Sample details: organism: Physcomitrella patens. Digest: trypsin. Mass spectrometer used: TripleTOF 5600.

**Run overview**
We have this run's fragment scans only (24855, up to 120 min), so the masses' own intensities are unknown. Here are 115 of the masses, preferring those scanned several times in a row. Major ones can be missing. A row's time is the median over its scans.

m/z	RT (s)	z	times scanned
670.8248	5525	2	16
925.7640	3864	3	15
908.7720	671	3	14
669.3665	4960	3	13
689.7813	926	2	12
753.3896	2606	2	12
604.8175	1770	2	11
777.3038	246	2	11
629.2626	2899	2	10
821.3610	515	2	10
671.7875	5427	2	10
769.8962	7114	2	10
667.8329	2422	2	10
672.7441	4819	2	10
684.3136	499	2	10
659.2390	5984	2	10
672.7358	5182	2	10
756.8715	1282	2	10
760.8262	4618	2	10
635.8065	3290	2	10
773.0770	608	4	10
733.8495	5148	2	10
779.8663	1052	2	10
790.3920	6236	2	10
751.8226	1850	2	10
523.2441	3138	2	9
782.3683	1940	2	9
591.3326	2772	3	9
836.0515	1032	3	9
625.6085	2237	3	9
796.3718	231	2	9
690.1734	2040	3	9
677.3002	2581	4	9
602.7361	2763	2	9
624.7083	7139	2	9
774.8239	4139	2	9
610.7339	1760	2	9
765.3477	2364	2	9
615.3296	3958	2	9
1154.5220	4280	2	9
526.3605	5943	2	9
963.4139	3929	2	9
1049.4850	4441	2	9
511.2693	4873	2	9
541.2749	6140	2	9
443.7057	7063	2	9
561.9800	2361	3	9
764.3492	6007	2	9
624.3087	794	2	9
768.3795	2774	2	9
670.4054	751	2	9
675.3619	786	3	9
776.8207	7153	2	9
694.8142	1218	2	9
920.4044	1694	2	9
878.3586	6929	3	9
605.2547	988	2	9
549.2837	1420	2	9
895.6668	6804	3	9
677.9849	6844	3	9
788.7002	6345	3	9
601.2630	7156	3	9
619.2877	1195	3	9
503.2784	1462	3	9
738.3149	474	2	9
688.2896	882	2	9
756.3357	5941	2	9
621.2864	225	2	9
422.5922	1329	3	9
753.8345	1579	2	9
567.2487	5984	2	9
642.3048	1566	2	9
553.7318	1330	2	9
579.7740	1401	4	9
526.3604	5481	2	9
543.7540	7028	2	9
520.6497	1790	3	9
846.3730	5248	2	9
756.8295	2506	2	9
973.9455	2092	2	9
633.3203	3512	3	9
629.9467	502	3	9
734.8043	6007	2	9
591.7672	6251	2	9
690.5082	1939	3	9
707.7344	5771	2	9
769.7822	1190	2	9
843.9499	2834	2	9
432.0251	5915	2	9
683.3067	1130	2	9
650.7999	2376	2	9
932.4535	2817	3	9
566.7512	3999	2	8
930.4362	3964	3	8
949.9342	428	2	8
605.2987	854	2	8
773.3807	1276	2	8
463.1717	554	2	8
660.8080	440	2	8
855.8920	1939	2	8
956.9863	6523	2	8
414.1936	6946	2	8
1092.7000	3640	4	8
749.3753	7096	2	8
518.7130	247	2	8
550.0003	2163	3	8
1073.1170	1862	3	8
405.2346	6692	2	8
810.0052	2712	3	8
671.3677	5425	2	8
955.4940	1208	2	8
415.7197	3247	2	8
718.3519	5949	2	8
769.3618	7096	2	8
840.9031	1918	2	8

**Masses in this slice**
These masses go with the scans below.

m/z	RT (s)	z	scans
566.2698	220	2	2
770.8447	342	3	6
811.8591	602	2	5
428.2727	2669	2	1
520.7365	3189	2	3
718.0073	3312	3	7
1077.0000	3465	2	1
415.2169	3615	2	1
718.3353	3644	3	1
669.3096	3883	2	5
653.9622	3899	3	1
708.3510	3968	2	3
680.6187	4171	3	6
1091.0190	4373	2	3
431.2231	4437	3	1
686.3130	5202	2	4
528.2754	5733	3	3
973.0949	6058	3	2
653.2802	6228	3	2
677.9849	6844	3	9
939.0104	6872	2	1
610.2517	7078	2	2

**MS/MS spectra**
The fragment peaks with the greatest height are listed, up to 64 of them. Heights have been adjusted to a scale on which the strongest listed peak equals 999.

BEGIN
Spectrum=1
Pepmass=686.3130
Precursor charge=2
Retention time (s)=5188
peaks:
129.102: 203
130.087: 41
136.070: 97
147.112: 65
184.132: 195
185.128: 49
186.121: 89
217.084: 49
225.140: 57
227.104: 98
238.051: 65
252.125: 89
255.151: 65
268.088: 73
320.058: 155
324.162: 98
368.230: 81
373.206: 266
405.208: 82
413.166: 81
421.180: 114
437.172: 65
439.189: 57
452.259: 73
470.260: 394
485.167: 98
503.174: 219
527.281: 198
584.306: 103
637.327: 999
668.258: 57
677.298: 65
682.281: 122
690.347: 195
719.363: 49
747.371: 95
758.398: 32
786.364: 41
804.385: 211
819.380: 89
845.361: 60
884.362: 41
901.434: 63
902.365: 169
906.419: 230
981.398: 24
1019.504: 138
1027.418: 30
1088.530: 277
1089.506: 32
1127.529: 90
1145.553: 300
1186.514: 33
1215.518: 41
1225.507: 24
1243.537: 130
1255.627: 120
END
Annotated peaks: 147.112 = y1; 373.206 = y3; 470.260 = y4; 527.281 = y5; 690.347 = y6; 819.380 = y7; 906.419 = y8; 1019.504 = y9; 1186.514 = y10; 1243.537 = y11; 186.121 = b2; 682.281 = b6; 845.361 = b7; 902.365 = b8; 1225.507 = b11; 129.102 = y1-H2O; 130.087 = y1-NH3; 1088.530 = y10-H3PO4; 1145.553 = y11-H3PO4; 368.230 = b4-H3PO4; 584.306 = b6-H3PO4; 747.371 = b7-H3PO4; 804.385 = b8-H3PO4; 884.362 = b8-H2O; 901.434 = b9-H3PO4; 981.398 = b9-H2O; 1127.529 = b11-H3PO4; 637.327 = parent-H3PO4++; 677.298 = parent-H2O++; 217.084 = internal SE; 227.104 = internal PE
Assignment: KGS(ph)ISEYGPPEK
Estimated probability: 99%

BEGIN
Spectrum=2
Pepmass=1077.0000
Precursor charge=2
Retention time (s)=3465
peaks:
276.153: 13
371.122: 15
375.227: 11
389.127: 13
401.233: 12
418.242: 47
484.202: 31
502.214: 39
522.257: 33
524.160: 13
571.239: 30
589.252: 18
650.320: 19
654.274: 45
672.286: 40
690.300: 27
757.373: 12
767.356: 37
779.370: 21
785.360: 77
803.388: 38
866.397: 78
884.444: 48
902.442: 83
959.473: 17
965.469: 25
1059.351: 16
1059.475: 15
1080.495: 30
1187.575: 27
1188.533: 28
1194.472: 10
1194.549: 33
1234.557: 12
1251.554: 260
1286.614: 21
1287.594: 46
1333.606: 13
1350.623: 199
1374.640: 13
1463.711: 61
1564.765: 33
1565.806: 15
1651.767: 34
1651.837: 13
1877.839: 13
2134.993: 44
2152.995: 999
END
Annotated peaks: 276.153 = y2; 375.227 = y3; 522.257 = y4; 650.320 = y5; 779.370 = y6; 866.397 = y7; 965.469 = y8; 1080.495 = y9; 1194.549 = y10; 1251.554 = y11; 1350.623 = y12; 1463.711 = y13; 1564.765 = y14; 1651.767 = y15; 389.127 = b4; 502.214 = b5; 589.252 = b6; 690.300 = b7; 803.388 = b8; 902.442 = b9; 959.473 = b10; 1188.533 = b12; 1287.594 = b13; 1374.640 = b14; 1877.839 = b18; 1333.606 = y12-NH3; 371.122 = b4-H2O; 484.202 = b5-H2O; 571.239 = b6-H2O; 672.286 = b7-H2O; 785.360 = b8-H2O; 884.444 = b9-H2O; 2152.995 = parent
Assignment: DGSELSTIVGNDVSEQM(ox)VQ(deam)K
Estimated probability: 99%

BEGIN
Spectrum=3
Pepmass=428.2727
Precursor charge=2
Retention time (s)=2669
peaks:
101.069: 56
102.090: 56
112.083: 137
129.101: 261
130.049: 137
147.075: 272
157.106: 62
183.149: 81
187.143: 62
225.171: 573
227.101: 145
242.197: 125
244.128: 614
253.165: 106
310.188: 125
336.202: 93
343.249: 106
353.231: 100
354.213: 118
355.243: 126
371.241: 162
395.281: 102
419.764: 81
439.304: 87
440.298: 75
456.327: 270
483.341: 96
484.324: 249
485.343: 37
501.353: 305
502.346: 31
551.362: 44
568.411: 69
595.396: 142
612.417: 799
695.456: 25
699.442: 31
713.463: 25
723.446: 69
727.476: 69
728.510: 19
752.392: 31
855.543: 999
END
Annotated peaks: 147.075 = y1; 244.128 = y2; 699.442 = y6; 371.241 = b3; 484.324 = b4; 612.417 = b5; 355.243 = b6++; 130.049 = y1-NH3; 227.101 = y2-NH3; 253.165 = b2-NH3; 353.231 = b3-H2O; 354.213 = b3-NH3; 595.396 = b5-NH3; 242.197 = a2; 343.249 = a3; 456.327 = a4; 419.764 = parent-NH3++; 855.543 = parent
Assignment: RITIKPQ
Estimated probability: 99%

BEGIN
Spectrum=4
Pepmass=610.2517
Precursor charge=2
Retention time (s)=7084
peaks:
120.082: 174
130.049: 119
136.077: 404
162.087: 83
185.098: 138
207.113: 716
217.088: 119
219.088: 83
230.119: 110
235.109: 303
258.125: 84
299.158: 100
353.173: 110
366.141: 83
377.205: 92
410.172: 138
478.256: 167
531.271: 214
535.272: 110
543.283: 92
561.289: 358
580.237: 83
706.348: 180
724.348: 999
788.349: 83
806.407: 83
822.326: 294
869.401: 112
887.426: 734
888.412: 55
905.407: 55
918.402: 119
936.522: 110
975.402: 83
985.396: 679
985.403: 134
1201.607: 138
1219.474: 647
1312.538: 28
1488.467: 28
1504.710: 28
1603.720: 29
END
Annotated peaks: 377.205 = y3; 478.256 = y4; 822.326 = y6; 985.396 = y7; 235.109 = b2; 561.289 = y5-H3PO4; 724.348 = y6-H3PO4; 887.426 = y7-H3PO4; 207.113 = a2; 120.082 = Imm-F; 136.077 = Imm-Y
Assignment: SFYYT(ph)TTEK
Estimated probability: 85%
Competing matches: SFYYTT(ph)TEK (confidence 5%)
The doubt is over which residue is modified.

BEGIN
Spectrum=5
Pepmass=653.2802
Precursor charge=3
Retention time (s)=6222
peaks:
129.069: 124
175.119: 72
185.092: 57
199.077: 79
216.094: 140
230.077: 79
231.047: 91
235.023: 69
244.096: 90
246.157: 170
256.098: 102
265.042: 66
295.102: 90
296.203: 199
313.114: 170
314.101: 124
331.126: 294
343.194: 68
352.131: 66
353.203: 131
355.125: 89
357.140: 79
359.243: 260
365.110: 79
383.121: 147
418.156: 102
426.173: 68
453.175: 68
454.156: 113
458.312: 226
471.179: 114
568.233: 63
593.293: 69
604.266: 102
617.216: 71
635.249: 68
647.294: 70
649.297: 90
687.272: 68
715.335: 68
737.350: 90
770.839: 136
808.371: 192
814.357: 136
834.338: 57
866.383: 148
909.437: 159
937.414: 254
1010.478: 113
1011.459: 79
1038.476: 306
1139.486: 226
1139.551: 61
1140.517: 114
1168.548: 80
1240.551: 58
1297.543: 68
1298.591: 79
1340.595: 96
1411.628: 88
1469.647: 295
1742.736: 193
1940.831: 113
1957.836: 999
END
Annotated peaks: 175.119 = y1; 246.157 = y2; 359.243 = y3; 458.312 = y4; 866.383 = y5; 937.414 = y6; 1038.476 = y7; 1240.551 = y9; 649.297 = y10++; 1469.647 = y12; 770.839 = y13++; 814.357 = y14++; 1742.736 = y15; 216.094 = b2; 331.126 = b3; 418.156 = b4; 313.114 = b3-H2O; 314.101 = b3-NH3; 471.179 = b5-H2O; 230.077 = internal GDG
Assignment: TNDSAGDGTTTAC(gsh)VLAR
Estimated probability: 90%

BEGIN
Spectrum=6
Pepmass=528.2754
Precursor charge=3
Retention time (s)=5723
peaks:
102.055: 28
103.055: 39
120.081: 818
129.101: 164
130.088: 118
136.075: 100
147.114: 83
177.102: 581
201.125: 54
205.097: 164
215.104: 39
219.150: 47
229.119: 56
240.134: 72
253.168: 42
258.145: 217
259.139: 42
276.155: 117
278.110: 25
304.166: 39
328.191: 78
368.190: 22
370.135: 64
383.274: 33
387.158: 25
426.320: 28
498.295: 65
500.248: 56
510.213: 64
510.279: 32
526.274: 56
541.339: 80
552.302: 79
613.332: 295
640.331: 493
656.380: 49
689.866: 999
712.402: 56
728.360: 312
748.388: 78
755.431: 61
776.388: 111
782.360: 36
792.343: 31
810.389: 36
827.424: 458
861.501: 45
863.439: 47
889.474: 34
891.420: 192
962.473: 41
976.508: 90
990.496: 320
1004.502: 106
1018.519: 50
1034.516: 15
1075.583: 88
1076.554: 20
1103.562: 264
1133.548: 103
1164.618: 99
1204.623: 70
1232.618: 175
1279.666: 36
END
Annotated peaks: 147.114 = y1; 276.155 = y2; 552.302 = y4; 782.360 = y6; 526.274 = y8++; 1164.618 = y9; 1279.666 = y10; 640.331 = y10++; 689.866 = y11++; 205.097 = b2; 304.166 = b3; 129.101 = y1-H2O; 130.088 = y1-NH3; 258.145 = y2-H2O; 1034.516 = y8-NH3; 177.102 = a2; 201.125 = internal DL-CO; 215.104 = internal VD; 229.119 = internal DL; 383.274 = internal LLR; 500.248 = internal LRDD; 102.055 = Imm-E; 120.081 = Imm-F; 136.075 = Imm-Y
Assignment: GFVDLLRDDYIEK
Estimated probability: 99%

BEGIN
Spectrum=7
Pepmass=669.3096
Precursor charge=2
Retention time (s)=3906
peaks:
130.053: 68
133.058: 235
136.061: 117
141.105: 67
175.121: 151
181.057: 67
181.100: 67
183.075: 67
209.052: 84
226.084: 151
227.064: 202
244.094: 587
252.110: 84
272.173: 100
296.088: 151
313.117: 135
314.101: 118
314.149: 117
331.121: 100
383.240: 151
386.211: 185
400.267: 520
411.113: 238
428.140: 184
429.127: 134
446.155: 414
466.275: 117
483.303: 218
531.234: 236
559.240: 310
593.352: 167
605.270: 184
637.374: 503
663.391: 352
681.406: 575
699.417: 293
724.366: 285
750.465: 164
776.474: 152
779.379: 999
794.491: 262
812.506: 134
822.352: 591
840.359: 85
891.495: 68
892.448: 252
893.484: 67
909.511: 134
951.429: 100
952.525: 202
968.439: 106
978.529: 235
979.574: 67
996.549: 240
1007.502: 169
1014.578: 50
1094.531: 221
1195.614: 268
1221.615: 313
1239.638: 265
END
Annotated peaks: 175.121 = y1; 400.267 = y3; 779.379 = y6; 892.448 = y7; 1007.502 = y8; 1094.531 = y9; 244.094 = b2; 331.121 = b3; 446.155 = b4; 559.240 = b5; 383.240 = y3-NH3; 483.303 = y4-H3PO4; 681.406 = y6-H3PO4; 794.491 = y7-H3PO4; 909.511 = y8-H3PO4; 996.549 = y9-H3PO4; 226.084 = b2-H2O; 227.064 = b2-NH3; 313.117 = b3-H2O; 314.101 = b3-NH3; 428.140 = b4-H2O; 429.127 = b4-NH3; 840.359 = b8-H3PO4; 605.270 = internal PTT(ph)PK
Assignment: DQSDIPTT(ph)PKR
Estimated probability: 95%

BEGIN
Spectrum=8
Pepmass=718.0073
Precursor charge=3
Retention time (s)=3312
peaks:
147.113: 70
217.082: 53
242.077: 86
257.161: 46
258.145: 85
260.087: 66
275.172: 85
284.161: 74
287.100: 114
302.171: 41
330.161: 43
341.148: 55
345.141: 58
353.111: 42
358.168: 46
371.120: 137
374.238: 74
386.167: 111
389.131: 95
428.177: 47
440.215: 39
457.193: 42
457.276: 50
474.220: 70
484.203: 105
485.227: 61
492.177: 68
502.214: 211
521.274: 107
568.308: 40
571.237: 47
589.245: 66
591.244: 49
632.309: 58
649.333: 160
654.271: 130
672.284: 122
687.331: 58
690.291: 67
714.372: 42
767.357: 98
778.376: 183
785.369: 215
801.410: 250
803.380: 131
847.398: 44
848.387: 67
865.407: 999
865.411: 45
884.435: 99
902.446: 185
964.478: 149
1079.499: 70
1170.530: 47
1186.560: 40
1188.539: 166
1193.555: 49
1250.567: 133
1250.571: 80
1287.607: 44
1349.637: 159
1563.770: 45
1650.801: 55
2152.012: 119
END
Against scan 2, the neutral mass is about 0.99 Da lighter. Recurring here: that scan's b4, b5, b6, b7, b8, b9, b12 and b13. Moved by the same mass: that scan's y2 to 275.172, y3 to 374.238, y4 to 521.274, y5 to 649.333, y6 to 778.376.
Annotated peaks: 147.113 = y1; 275.172 = y2; 374.238 = y3; 521.274 = y4; 649.333 = y5; 778.376 = y6; 865.407 = y7; 964.478 = y8; 1079.499 = y9; 1193.555 = y10; 1250.567 = y11; 1349.637 = y12; 1563.770 = y14; 1650.801 = y15; 260.087 = b3; 389.131 = b4; 502.214 = b5; 589.245 = b6; 690.291 = b7; 803.380 = b8; 902.446 = b9; 1188.539 = b12; 1287.607 = b13; 257.161 = y2-H2O; 258.145 = y2-NH3; 457.276 = y4-CH4SO; 632.309 = y5-NH3; 801.410 = y7-CH4SO; 847.398 = y7-H2O; 848.387 = y7-NH3; 242.077 = b3-H2O; 371.120 = b4-H2O; 484.203 = b5-H2O; 571.237 = b6-H2O; 672.284 = b7-H2O; 785.369 = b8-H2O; 884.435 = b9-H2O; 1170.530 = b12-H2O; 474.220 = a5; 2152.012 = parent; 217.082 = internal SE; 284.161 = internal LST-H2O; 287.100 = internal GND; 302.171 = internal LST; 345.141 = internal SEQ; 386.167 = internal VGND; 492.177 = internal SEQM(ox)
Assignment: DGSELSTIVGNDVSEQM(ox)VQK
Estimated probability: 99%

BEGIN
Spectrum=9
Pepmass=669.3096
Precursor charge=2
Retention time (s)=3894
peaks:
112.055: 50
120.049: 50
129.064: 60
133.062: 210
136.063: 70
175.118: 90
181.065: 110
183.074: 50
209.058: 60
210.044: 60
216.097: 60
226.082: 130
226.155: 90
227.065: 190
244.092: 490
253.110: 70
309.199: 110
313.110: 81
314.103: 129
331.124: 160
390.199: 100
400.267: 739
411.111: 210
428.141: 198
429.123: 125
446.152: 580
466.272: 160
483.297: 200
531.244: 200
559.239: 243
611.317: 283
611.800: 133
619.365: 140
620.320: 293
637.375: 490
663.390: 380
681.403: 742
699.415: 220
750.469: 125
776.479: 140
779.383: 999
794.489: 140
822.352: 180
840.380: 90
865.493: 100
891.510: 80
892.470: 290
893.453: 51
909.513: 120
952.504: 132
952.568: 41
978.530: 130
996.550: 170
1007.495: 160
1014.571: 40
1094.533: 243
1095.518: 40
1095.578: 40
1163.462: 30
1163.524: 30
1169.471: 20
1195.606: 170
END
The same precursor as scan 7 and at about the same time. The peaks in common include that scan's b3, b4, b5, y1, y3, y6, y8 and y9.
Annotated peaks: 175.118 = y1; 400.267 = y3; 779.383 = y6; 390.199 = y6++; 892.470 = y7; 1007.495 = y8; 1094.533 = y9; 611.800 = y10++; 244.092 = b2; 331.124 = b3; 446.152 = b4; 559.239 = b5; 483.297 = y4-H3PO4; 681.403 = y6-H3PO4; 794.489 = y7-H3PO4; 909.513 = y8-H3PO4; 996.550 = y9-H3PO4; 226.082 = b2-H2O; 227.065 = b2-NH3; 313.110 = b3-H2O; 314.103 = b3-NH3; 428.141 = b4-H2O; 429.123 = b4-NH3; 840.380 = b8-H3PO4; 216.097 = a2; 531.244 = a5; 620.320 = parent-H3PO4++; 226.155 = internal PK
Assignment: DQSDIPTT(ph)PKR
Estimated probability: 95%

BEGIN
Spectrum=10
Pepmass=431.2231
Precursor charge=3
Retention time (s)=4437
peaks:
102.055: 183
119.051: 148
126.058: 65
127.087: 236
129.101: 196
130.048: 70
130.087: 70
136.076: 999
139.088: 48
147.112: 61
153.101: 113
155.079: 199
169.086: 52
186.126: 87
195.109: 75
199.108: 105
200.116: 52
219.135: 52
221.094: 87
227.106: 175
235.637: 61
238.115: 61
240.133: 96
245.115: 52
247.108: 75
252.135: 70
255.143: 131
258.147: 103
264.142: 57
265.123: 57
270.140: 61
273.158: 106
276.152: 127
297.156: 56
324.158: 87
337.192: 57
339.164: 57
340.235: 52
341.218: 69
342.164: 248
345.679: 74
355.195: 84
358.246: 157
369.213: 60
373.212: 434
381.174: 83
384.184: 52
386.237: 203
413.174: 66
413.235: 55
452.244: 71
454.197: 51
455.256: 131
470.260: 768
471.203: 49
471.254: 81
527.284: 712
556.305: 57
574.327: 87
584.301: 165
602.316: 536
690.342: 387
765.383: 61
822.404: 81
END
Against scan 1, this peptide measures about 79.96 Da lighter. Shared peaks include scan 1's b2, y1, y3, y4, y5 and y6. Moved by the same mass: scan 1's b6 to 602.316, b7 to 765.383, b8 to 822.404.
Annotated peaks: 147.112 = y1; 276.152 = y2; 373.212 = y3; 470.260 = y4; 235.637 = y4++; 527.284 = y5; 264.142 = y5++; 690.342 = y6; 345.679 = y6++; 186.126 = b2; 273.158 = b3; 386.237 = b4; 602.316 = b6; 765.383 = b7; 822.404 = b8; 129.101 = y1-H2O; 130.087 = y1-NH3; 258.147 = y2-H2O; 355.195 = y3-H2O; 452.244 = y4-H2O; 255.143 = b3-H2O; 369.213 = b4-NH3; 455.256 = b5-H2O; 584.301 = b6-H2O; 358.246 = a4; 199.108 = internal PE-CO; 221.094 = internal YG; 227.106 = internal PE; 252.135 = internal GPP; 324.158 = internal PPE; 102.055 = Imm-E; 136.076 = Imm-Y
Assignment: KGSISEYGPPEK
Estimated probability: 99%

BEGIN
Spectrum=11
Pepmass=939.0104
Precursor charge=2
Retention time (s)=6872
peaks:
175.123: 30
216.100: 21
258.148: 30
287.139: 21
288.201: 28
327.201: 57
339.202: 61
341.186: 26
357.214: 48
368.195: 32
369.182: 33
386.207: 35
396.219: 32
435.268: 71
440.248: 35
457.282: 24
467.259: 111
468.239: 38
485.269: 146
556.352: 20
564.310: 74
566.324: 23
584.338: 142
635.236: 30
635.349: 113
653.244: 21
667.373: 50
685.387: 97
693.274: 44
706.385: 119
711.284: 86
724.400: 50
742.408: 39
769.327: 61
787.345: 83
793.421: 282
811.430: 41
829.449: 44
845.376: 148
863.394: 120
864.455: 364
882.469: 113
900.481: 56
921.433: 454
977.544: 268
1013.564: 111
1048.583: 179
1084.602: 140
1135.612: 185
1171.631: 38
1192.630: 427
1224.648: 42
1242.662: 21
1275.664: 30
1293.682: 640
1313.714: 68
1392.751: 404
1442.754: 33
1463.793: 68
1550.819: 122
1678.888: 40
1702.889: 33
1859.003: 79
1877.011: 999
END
Annotated peaks: 288.201 = y2; 435.268 = y3; 564.310 = y4; 635.349 = y5; 706.385 = y6; 793.421 = y7; 864.455 = y8; 977.544 = y9; 1048.583 = y10; 1135.612 = y11; 1192.630 = y12; 1293.682 = y13; 1392.751 = y14; 1463.793 = y15; 1550.819 = y16; 1678.888 = y17; 327.201 = b3; 485.269 = b5; 584.338 = b6; 685.387 = b7; 742.408 = b8; 829.449 = b9; 900.481 = b10; 1013.564 = b11; 1084.602 = b12; 1171.631 = b13; 1242.662 = b14; 1313.714 = b15; 1442.754 = b16; 1702.889 = b18; 1275.664 = y13-H2O; 396.219 = b4-H2O; 467.259 = b5-H2O; 468.239 = b5-NH3; 566.324 = b6-H2O; 667.373 = b7-H2O; 724.400 = b8-H2O; 811.430 = b9-H2O; 882.469 = b10-H2O; 1224.648 = b14-H2O; 1877.011 = parent; 216.100 = internal QS
Assignment: VVQSAVTGSAIASAAEFLR
Estimated probability: 99%

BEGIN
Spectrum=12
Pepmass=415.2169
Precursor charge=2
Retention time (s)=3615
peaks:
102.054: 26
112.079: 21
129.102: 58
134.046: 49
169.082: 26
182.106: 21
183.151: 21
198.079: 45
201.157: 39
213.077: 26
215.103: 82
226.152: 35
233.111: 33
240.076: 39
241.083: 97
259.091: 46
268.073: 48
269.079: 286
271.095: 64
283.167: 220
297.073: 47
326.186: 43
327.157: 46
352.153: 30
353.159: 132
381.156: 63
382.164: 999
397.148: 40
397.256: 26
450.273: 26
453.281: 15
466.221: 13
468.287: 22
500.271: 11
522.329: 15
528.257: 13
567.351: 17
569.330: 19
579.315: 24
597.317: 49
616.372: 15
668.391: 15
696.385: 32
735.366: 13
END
Annotated peaks: 134.046 = y1; 233.111 = y2; 226.152 = b2; 597.317 = b5; 696.385 = b6; 215.103 = y2-H2O; 450.273 = b4-H2O; 579.315 = b5-H2O; 668.391 = a6; 102.054 = Imm-E
Assignment: PKIEEVD
Estimated probability: 70%

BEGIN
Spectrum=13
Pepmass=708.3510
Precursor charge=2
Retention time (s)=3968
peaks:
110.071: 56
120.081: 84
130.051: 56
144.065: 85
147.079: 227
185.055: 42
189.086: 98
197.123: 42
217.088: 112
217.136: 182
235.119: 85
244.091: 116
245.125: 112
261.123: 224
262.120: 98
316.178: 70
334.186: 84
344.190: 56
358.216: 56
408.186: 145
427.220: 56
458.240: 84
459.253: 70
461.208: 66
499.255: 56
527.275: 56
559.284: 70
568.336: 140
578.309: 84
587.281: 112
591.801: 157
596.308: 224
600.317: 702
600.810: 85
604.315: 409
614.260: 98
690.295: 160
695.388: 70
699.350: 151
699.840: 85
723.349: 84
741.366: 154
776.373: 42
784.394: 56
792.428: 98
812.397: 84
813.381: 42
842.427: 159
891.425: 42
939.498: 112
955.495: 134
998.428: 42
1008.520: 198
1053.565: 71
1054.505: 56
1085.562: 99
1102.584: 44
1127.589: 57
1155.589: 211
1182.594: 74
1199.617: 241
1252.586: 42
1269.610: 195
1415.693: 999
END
Annotated peaks: 147.079 = y1; 261.123 = y2; 408.186 = y3; 604.315 = y5; 741.366 = y6; 842.427 = y7; 955.495 = y8; 1102.584 = y9; 1199.617 = y10; 600.317 = y10++; 461.208 = b4; 812.397 = b7; 1008.520 = b9; 1155.589 = b10; 1269.610 = b11; 130.051 = y1-NH3; 244.091 = y2-NH3; 587.281 = y5-NH3; 1085.562 = y9-NH3; 1182.594 = y10-NH3; 591.801 = y10-NH3++; 891.425 = b8-H2O; 1252.586 = b11-NH3; 189.086 = a2; 1127.589 = a10; 699.350 = parent-H2O++; 699.840 = parent-NH3++; 1415.693 = parent; 235.119 = internal HP; 262.120 = internal FN; 334.186 = internal HPV; 358.216 = internal PFL; 458.240 = internal PVFN; 110.071 = Imm-H; 120.081 = Imm-F
Assignment: DTPFLTHPVFNQ
Estimated probability: 99%

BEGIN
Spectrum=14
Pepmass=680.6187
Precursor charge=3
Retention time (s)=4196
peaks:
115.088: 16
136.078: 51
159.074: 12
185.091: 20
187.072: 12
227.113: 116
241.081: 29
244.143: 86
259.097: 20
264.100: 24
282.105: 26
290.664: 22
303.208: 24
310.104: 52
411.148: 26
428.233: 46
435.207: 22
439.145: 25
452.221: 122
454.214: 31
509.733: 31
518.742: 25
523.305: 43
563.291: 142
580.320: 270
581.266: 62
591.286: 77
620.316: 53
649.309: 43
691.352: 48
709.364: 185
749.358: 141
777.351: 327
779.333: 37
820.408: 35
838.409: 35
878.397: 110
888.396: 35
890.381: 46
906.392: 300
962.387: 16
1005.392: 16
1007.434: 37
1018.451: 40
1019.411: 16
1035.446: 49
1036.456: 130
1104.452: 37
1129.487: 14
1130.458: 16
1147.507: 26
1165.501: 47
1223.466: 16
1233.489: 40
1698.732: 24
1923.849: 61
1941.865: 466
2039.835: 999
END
Annotated peaks: 303.208 = y2; 523.305 = y4; 580.320 = y5; 290.664 = y5++; 709.364 = y6; 838.409 = y7; 1005.392 = y8; 244.143 = b2; 428.233 = b4; 591.286 = b5; 777.351 = b7; 906.392 = b8; 1035.446 = b9; 563.291 = y5-NH3; 691.352 = y6-H2O; 820.408 = y7-H2O; 454.214 = y8-H3PO4++; 1036.456 = y9-H3PO4; 518.742 = y9-H3PO4++; 1165.501 = y10-H3PO4; 1698.732 = y15-H3PO4; 227.113 = b2-NH3; 888.396 = b8-H2O; 1104.452 = b10-H3PO4; 1233.489 = b11-H3PO4; 749.358 = a7; 878.397 = a8; 2039.835 = parent; 185.091 = internal PS; 187.072 = internal GE; 136.078 = Imm-Y
Assignment: SRPSYGEEES(ph)EEGGYRK
Estimated probability: 99%

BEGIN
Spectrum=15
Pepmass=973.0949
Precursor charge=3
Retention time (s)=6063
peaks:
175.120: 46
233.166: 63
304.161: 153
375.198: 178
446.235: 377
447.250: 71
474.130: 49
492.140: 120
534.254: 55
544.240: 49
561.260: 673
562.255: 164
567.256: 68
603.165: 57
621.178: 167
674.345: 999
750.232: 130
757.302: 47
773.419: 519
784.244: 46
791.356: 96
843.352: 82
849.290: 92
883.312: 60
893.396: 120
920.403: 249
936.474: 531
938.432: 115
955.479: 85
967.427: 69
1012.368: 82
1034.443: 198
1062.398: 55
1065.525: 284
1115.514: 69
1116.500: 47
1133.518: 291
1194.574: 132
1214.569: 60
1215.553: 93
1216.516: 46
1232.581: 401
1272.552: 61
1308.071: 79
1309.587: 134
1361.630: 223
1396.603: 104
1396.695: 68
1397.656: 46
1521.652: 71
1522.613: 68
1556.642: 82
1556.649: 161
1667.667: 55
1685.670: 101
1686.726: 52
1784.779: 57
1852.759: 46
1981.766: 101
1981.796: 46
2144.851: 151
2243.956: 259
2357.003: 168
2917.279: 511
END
Annotated peaks: 175.120 = y1; 304.161 = y2; 375.198 = y3; 446.235 = y4; 561.260 = y5; 674.345 = y6; 773.419 = y7; 936.474 = y8; 1065.525 = y9; 1194.574 = y10; 1309.587 = y11; 1396.603 = y12; 1556.649 = y13; 1685.670 = y14; 843.352 = y14++; 1784.779 = y15; 562.255 = b5; 791.356 = b8; 920.403 = b9; 1034.443 = b10; 1133.518 = b11; 1232.581 = b12; 1361.630 = b13; 1521.652 = b14; 1852.759 = b17; 1981.796 = b18; 2144.851 = b19; 2243.956 = b20; 2357.003 = b21; 1667.667 = y14-H2O; 544.240 = b5-H2O; 1115.514 = b11-H2O; 1116.500 = b11-NH3; 1214.569 = b12-H2O; 1215.553 = b12-NH3; 233.166 = a2; 534.254 = a5; 967.427 = parent-NH3+++; 2917.279 = parent; 492.140 = internal EC(cam)SD
Assignment: FLDGETGAENVVEC(cam)SDEEYVLDAAER
Estimated probability: 99%

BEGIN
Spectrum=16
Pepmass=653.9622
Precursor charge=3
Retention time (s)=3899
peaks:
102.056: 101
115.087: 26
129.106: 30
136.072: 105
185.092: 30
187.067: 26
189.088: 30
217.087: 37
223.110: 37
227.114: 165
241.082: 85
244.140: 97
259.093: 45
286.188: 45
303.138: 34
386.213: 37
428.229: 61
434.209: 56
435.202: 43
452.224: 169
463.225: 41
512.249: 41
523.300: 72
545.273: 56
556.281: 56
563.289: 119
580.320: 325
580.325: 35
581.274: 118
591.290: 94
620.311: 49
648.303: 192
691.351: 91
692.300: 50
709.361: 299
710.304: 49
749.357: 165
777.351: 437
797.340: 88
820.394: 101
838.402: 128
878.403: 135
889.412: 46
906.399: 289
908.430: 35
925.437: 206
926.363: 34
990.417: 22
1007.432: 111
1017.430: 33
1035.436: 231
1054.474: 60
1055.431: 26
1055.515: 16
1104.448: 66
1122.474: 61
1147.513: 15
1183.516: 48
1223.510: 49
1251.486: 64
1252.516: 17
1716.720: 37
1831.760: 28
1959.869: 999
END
Relative to scan 14, this peptide measures about 79.97 Da lighter. The peaks in common include scan 14's b5, b7, b8, b9, y4, y5, y6 and y7. Shifted by that mass: that scan's y8 to 925.437.
Annotated peaks: 523.300 = y4; 580.320 = y5; 709.361 = y6; 838.402 = y7; 925.437 = y8; 463.225 = y8++; 1054.474 = y9; 1183.516 = y10; 1716.720 = y15; 244.140 = b2; 428.229 = b4; 591.290 = b5; 648.303 = b6; 777.351 = b7; 906.399 = b8; 1035.436 = b9; 1122.474 = b10; 286.188 = y2-NH3; 563.289 = y5-NH3; 691.351 = y6-H2O; 820.394 = y7-H2O; 227.114 = b2-NH3; 1017.430 = b9-H2O; 1104.448 = b10-H2O; 620.311 = a6; 749.357 = a7; 878.403 = a8; 1959.869 = parent; 185.092 = internal PS; 241.082 = internal EE-H2O; 259.093 = internal EE; 102.056 = Imm-E
Assignment: SRPSYGEEESEEGGYRK
Estimated probability: 99%

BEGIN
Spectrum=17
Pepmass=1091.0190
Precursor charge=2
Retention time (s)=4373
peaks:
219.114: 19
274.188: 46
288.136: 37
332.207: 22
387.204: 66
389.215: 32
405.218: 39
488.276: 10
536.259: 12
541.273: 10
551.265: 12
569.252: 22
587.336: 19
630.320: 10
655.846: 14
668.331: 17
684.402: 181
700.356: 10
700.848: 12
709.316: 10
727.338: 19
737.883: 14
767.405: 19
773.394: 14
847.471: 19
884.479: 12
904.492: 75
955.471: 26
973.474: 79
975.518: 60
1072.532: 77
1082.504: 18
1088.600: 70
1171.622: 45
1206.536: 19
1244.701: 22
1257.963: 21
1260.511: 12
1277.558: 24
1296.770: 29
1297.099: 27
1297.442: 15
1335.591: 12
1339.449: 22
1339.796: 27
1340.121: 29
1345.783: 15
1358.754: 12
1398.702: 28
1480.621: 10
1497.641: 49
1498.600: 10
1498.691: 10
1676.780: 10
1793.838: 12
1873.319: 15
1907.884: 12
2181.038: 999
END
Annotated peaks: 274.188 = y2; 389.215 = y3; 488.276 = y4; 684.402 = y6; 847.471 = y7; 904.492 = y8; 975.518 = y9; 1088.600 = y10; 1244.701 = y12; 1358.754 = y13; 1206.536 = b11; 1277.558 = b12; 1497.641 = b14; 1907.884 = b18; 1260.511 = b12-NH3; 1480.621 = b14-NH3; 1082.504 = parent-NH3++; 2181.038 = parent; 405.218 = internal LAGY
Assignment: GLEDM(ox)M(ox)NNGVLAGYPVVDVR
Estimated probability: 99%

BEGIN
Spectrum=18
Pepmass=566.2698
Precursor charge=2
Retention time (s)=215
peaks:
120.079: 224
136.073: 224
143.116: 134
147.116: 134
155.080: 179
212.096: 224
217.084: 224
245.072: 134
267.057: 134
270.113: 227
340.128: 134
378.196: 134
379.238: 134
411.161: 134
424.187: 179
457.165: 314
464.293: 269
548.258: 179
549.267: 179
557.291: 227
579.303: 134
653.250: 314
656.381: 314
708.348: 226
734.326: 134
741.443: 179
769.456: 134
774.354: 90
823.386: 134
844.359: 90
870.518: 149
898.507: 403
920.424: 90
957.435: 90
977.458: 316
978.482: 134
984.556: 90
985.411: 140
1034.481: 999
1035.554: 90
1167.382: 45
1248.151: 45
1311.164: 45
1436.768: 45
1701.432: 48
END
Annotated peaks: 464.293 = y4; 579.303 = y5; 708.348 = y6; 823.386 = y7; 920.424 = y8; 977.458 = y9; 1034.481 = y10; 155.080 = b2; 424.187 = b5; 985.411 = b10; 120.079 = Imm-F
Assignment: PGGPDEDFGIK
Estimated probability: 99%

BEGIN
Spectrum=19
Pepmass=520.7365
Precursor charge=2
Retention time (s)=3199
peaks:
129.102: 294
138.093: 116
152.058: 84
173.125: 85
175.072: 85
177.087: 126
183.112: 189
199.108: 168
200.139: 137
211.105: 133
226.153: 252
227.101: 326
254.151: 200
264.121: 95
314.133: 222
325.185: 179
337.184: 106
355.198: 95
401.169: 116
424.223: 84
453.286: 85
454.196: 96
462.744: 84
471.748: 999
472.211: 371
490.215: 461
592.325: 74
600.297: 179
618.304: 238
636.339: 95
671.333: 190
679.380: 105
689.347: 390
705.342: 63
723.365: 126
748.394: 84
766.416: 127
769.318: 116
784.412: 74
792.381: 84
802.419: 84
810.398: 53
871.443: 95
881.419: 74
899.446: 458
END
Annotated peaks: 177.087 = y2; 264.121 = y3; 490.215 = y5; 618.304 = y6; 689.347 = y7; 802.419 = y8; 472.211 = y5-H2O; 600.297 = y6-H2O; 671.333 = y7-H2O; 784.412 = y8-H2O; 871.443 = y9-H3PO4; 254.151 = b3-H3PO4; 325.185 = b4-H3PO4; 453.286 = b5-H3PO4; 679.380 = b7-H3PO4; 766.416 = b8-H3PO4; 471.748 = parent-H3PO4++; 175.072 = internal SS; 199.108 = internal PE-CO; 200.139 = internal AK; 226.153 = internal KP; 227.101 = internal PE; 314.133 = internal PES; 337.184 = internal KPE-H2O; 355.198 = internal KPE; 401.169 = internal PESS
Assignment: AS(ph)IAKPESSA
Estimated probability: 99%

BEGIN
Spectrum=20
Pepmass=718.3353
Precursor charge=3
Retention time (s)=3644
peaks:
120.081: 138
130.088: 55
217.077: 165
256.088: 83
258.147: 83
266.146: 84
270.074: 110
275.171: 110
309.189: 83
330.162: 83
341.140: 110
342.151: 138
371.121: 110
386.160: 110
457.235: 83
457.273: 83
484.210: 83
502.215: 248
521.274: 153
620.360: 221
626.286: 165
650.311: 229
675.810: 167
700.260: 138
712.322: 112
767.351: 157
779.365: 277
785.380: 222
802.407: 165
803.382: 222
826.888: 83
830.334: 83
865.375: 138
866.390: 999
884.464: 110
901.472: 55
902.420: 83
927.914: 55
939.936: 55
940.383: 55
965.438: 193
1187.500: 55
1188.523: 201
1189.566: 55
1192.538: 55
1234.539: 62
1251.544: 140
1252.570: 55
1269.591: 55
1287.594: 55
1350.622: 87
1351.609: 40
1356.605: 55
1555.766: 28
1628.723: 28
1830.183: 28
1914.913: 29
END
Same neutral mass as scan 2, in a different charge state, but 3 min later. A modification may sit on another residue here, which would move the fragments between the two sites. The peaks in common include scan 2's b8, b12, b13, y5, y6, y7, y11 and y12.
Annotated peaks: 275.171 = y2; 521.274 = y4; 650.311 = y5; 779.365 = y6; 866.390 = y7; 1251.544 = y11; 626.286 = y11++; 1350.622 = y12; 675.810 = y12++; 502.215 = b5; 803.382 = b8; 1188.523 = b12; 1287.594 = b13; 130.088 = y1-NH3; 258.147 = y2-NH3; 457.273 = y4-CH4SO; 1234.539 = y11-NH3; 371.121 = b4-H2O; 484.210 = b5-H2O; 785.380 = b8-H2O; 1269.591 = b13-H2O; 1356.605 = b14-H2O; 712.322 = parent-H2O+++
Assignment: DGSELSTIVGNDVSEQ(deam)M(ox)VQK
Estimated probability: 90%

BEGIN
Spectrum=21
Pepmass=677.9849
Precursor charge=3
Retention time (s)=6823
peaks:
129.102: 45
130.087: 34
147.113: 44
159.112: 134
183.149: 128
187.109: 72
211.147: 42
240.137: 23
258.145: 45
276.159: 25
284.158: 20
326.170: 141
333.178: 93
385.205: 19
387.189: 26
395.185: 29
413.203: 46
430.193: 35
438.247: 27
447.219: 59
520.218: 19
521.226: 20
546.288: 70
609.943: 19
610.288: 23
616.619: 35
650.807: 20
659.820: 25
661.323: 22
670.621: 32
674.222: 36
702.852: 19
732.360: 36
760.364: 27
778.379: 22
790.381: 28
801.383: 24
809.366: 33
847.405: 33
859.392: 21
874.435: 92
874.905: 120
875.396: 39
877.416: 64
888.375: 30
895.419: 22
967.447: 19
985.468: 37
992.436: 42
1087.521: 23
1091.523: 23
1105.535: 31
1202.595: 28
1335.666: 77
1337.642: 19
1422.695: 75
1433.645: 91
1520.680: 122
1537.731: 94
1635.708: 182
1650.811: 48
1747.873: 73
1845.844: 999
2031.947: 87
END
Annotated peaks: 147.113 = y1; 276.159 = y2; 333.178 = y3; 447.219 = y4; 546.288 = y5; 661.323 = y6; 732.360 = y7; 1433.645 = y13; 1520.680 = y14; 1635.708 = y15; 874.905 = y16++; 1845.844 = y17; 187.109 = b2; 284.158 = b3; 650.807 = b12++; 129.102 = y1-H2O; 130.087 = y1-NH3; 258.145 = y2-H2O; 430.193 = y4-NH3; 801.383 = y8-H3PO4; 985.468 = y10-H3PO4; 1335.666 = y13-H3PO4; 1422.695 = y14-H3PO4; 1537.731 = y15-H3PO4; 1650.811 = y16-H3PO4; 1747.873 = y17-H3PO4; 874.435 = y17-H3PO4++; 1202.595 = b12-H3PO4; 159.112 = a2; 2031.947 = parent; 183.149 = internal PL-CO; 211.147 = internal PL; 326.170 = internal PLD; 413.203 = internal PLDS; 438.247 = internal SPPR
Assignment: SVPLDSPPRPSS(ph)ADVNGEK
Estimated probability: 60%
Competing matches: SVPLDSPPRPS(ph)SADVNGEK (confidence 35%)
The doubt is over which residue is modified.

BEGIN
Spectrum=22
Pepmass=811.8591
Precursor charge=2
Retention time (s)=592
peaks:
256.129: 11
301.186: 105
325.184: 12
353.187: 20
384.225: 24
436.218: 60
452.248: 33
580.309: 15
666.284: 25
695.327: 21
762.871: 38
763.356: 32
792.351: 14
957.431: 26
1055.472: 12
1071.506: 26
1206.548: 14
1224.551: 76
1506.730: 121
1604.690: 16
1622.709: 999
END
Annotated peaks: 301.186 = y3; 666.284 = y6; 353.187 = b4; 452.248 = b5; 580.309 = b6; 695.327 = b7; 957.431 = b9; 384.225 = y4-H3PO4; 792.351 = b8-H2O; 1224.551 = b12-H3PO4; 325.184 = a4; 762.871 = parent-H3PO4++; 1622.709 = parent; 256.129 = internal PSA
Assignment: PPSAVQDDFPST(ph)PGK
Estimated probability: 90%
Competing matches: PPSAVQDDFPS(ph)TPGK (confidence 10%)
The doubt is over which residue is modified.

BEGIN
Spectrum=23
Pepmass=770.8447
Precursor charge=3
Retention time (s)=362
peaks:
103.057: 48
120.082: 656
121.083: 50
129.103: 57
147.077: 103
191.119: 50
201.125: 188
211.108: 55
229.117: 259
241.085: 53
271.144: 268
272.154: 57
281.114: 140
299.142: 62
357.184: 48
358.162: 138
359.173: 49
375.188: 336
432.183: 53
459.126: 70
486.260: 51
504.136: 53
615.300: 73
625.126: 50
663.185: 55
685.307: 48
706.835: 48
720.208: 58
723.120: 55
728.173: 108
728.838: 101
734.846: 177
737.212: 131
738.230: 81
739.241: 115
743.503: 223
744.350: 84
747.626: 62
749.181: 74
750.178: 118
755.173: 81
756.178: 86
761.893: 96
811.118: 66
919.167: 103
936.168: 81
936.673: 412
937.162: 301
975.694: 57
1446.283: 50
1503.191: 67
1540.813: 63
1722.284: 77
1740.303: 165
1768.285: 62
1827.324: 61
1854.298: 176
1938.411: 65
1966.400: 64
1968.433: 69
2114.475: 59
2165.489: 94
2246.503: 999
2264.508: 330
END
Annotated peaks: no ion series assigned
Assignment: unassigned

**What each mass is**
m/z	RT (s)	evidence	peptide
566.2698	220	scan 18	PGGPDEDFGIK
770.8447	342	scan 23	unlabelled
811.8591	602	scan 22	PPSAVQDDFPST(ph)PGK (site uncertain)
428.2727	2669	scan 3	RITIKPQ
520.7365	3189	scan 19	AS(ph)IAKPESSA
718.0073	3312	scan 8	DGSELSTIVGNDVSEQM(ox)VQK
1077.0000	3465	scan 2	DGSELSTIVGNDVSEQM(ox)VQ(deam)K
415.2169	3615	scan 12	PKIEEVD (uncertain)
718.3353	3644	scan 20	DGSELSTIVGNDVSEQ(deam)M(ox)VQK
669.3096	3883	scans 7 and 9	DQSDIPTT(ph)PKR
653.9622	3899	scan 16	SRPSYGEEESEEGGYRK
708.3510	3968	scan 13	DTPFLTHPVFNQ
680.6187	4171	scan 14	SRPSYGEEES(ph)EEGGYRK
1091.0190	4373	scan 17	GLEDM(ox)M(ox)NNGVLAGYPVVDVR
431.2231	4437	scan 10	KGSISEYGPPEK
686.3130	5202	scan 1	KGS(ph)ISEYGPPEK
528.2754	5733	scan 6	GFVDLLRDDYIEK
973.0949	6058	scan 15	FLDGETGAENVVEC(cam)SDEEYVLDAAER
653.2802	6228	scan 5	TNDSAGDGTTTAC(gsh)VLAR
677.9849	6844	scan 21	SVPLDSPPRPSS(ph)ADVNGEK (site uncertain)
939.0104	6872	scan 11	VVQSAVTGSAIASAAEFLR
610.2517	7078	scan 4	SFYYT(ph)TTEK (site uncertain)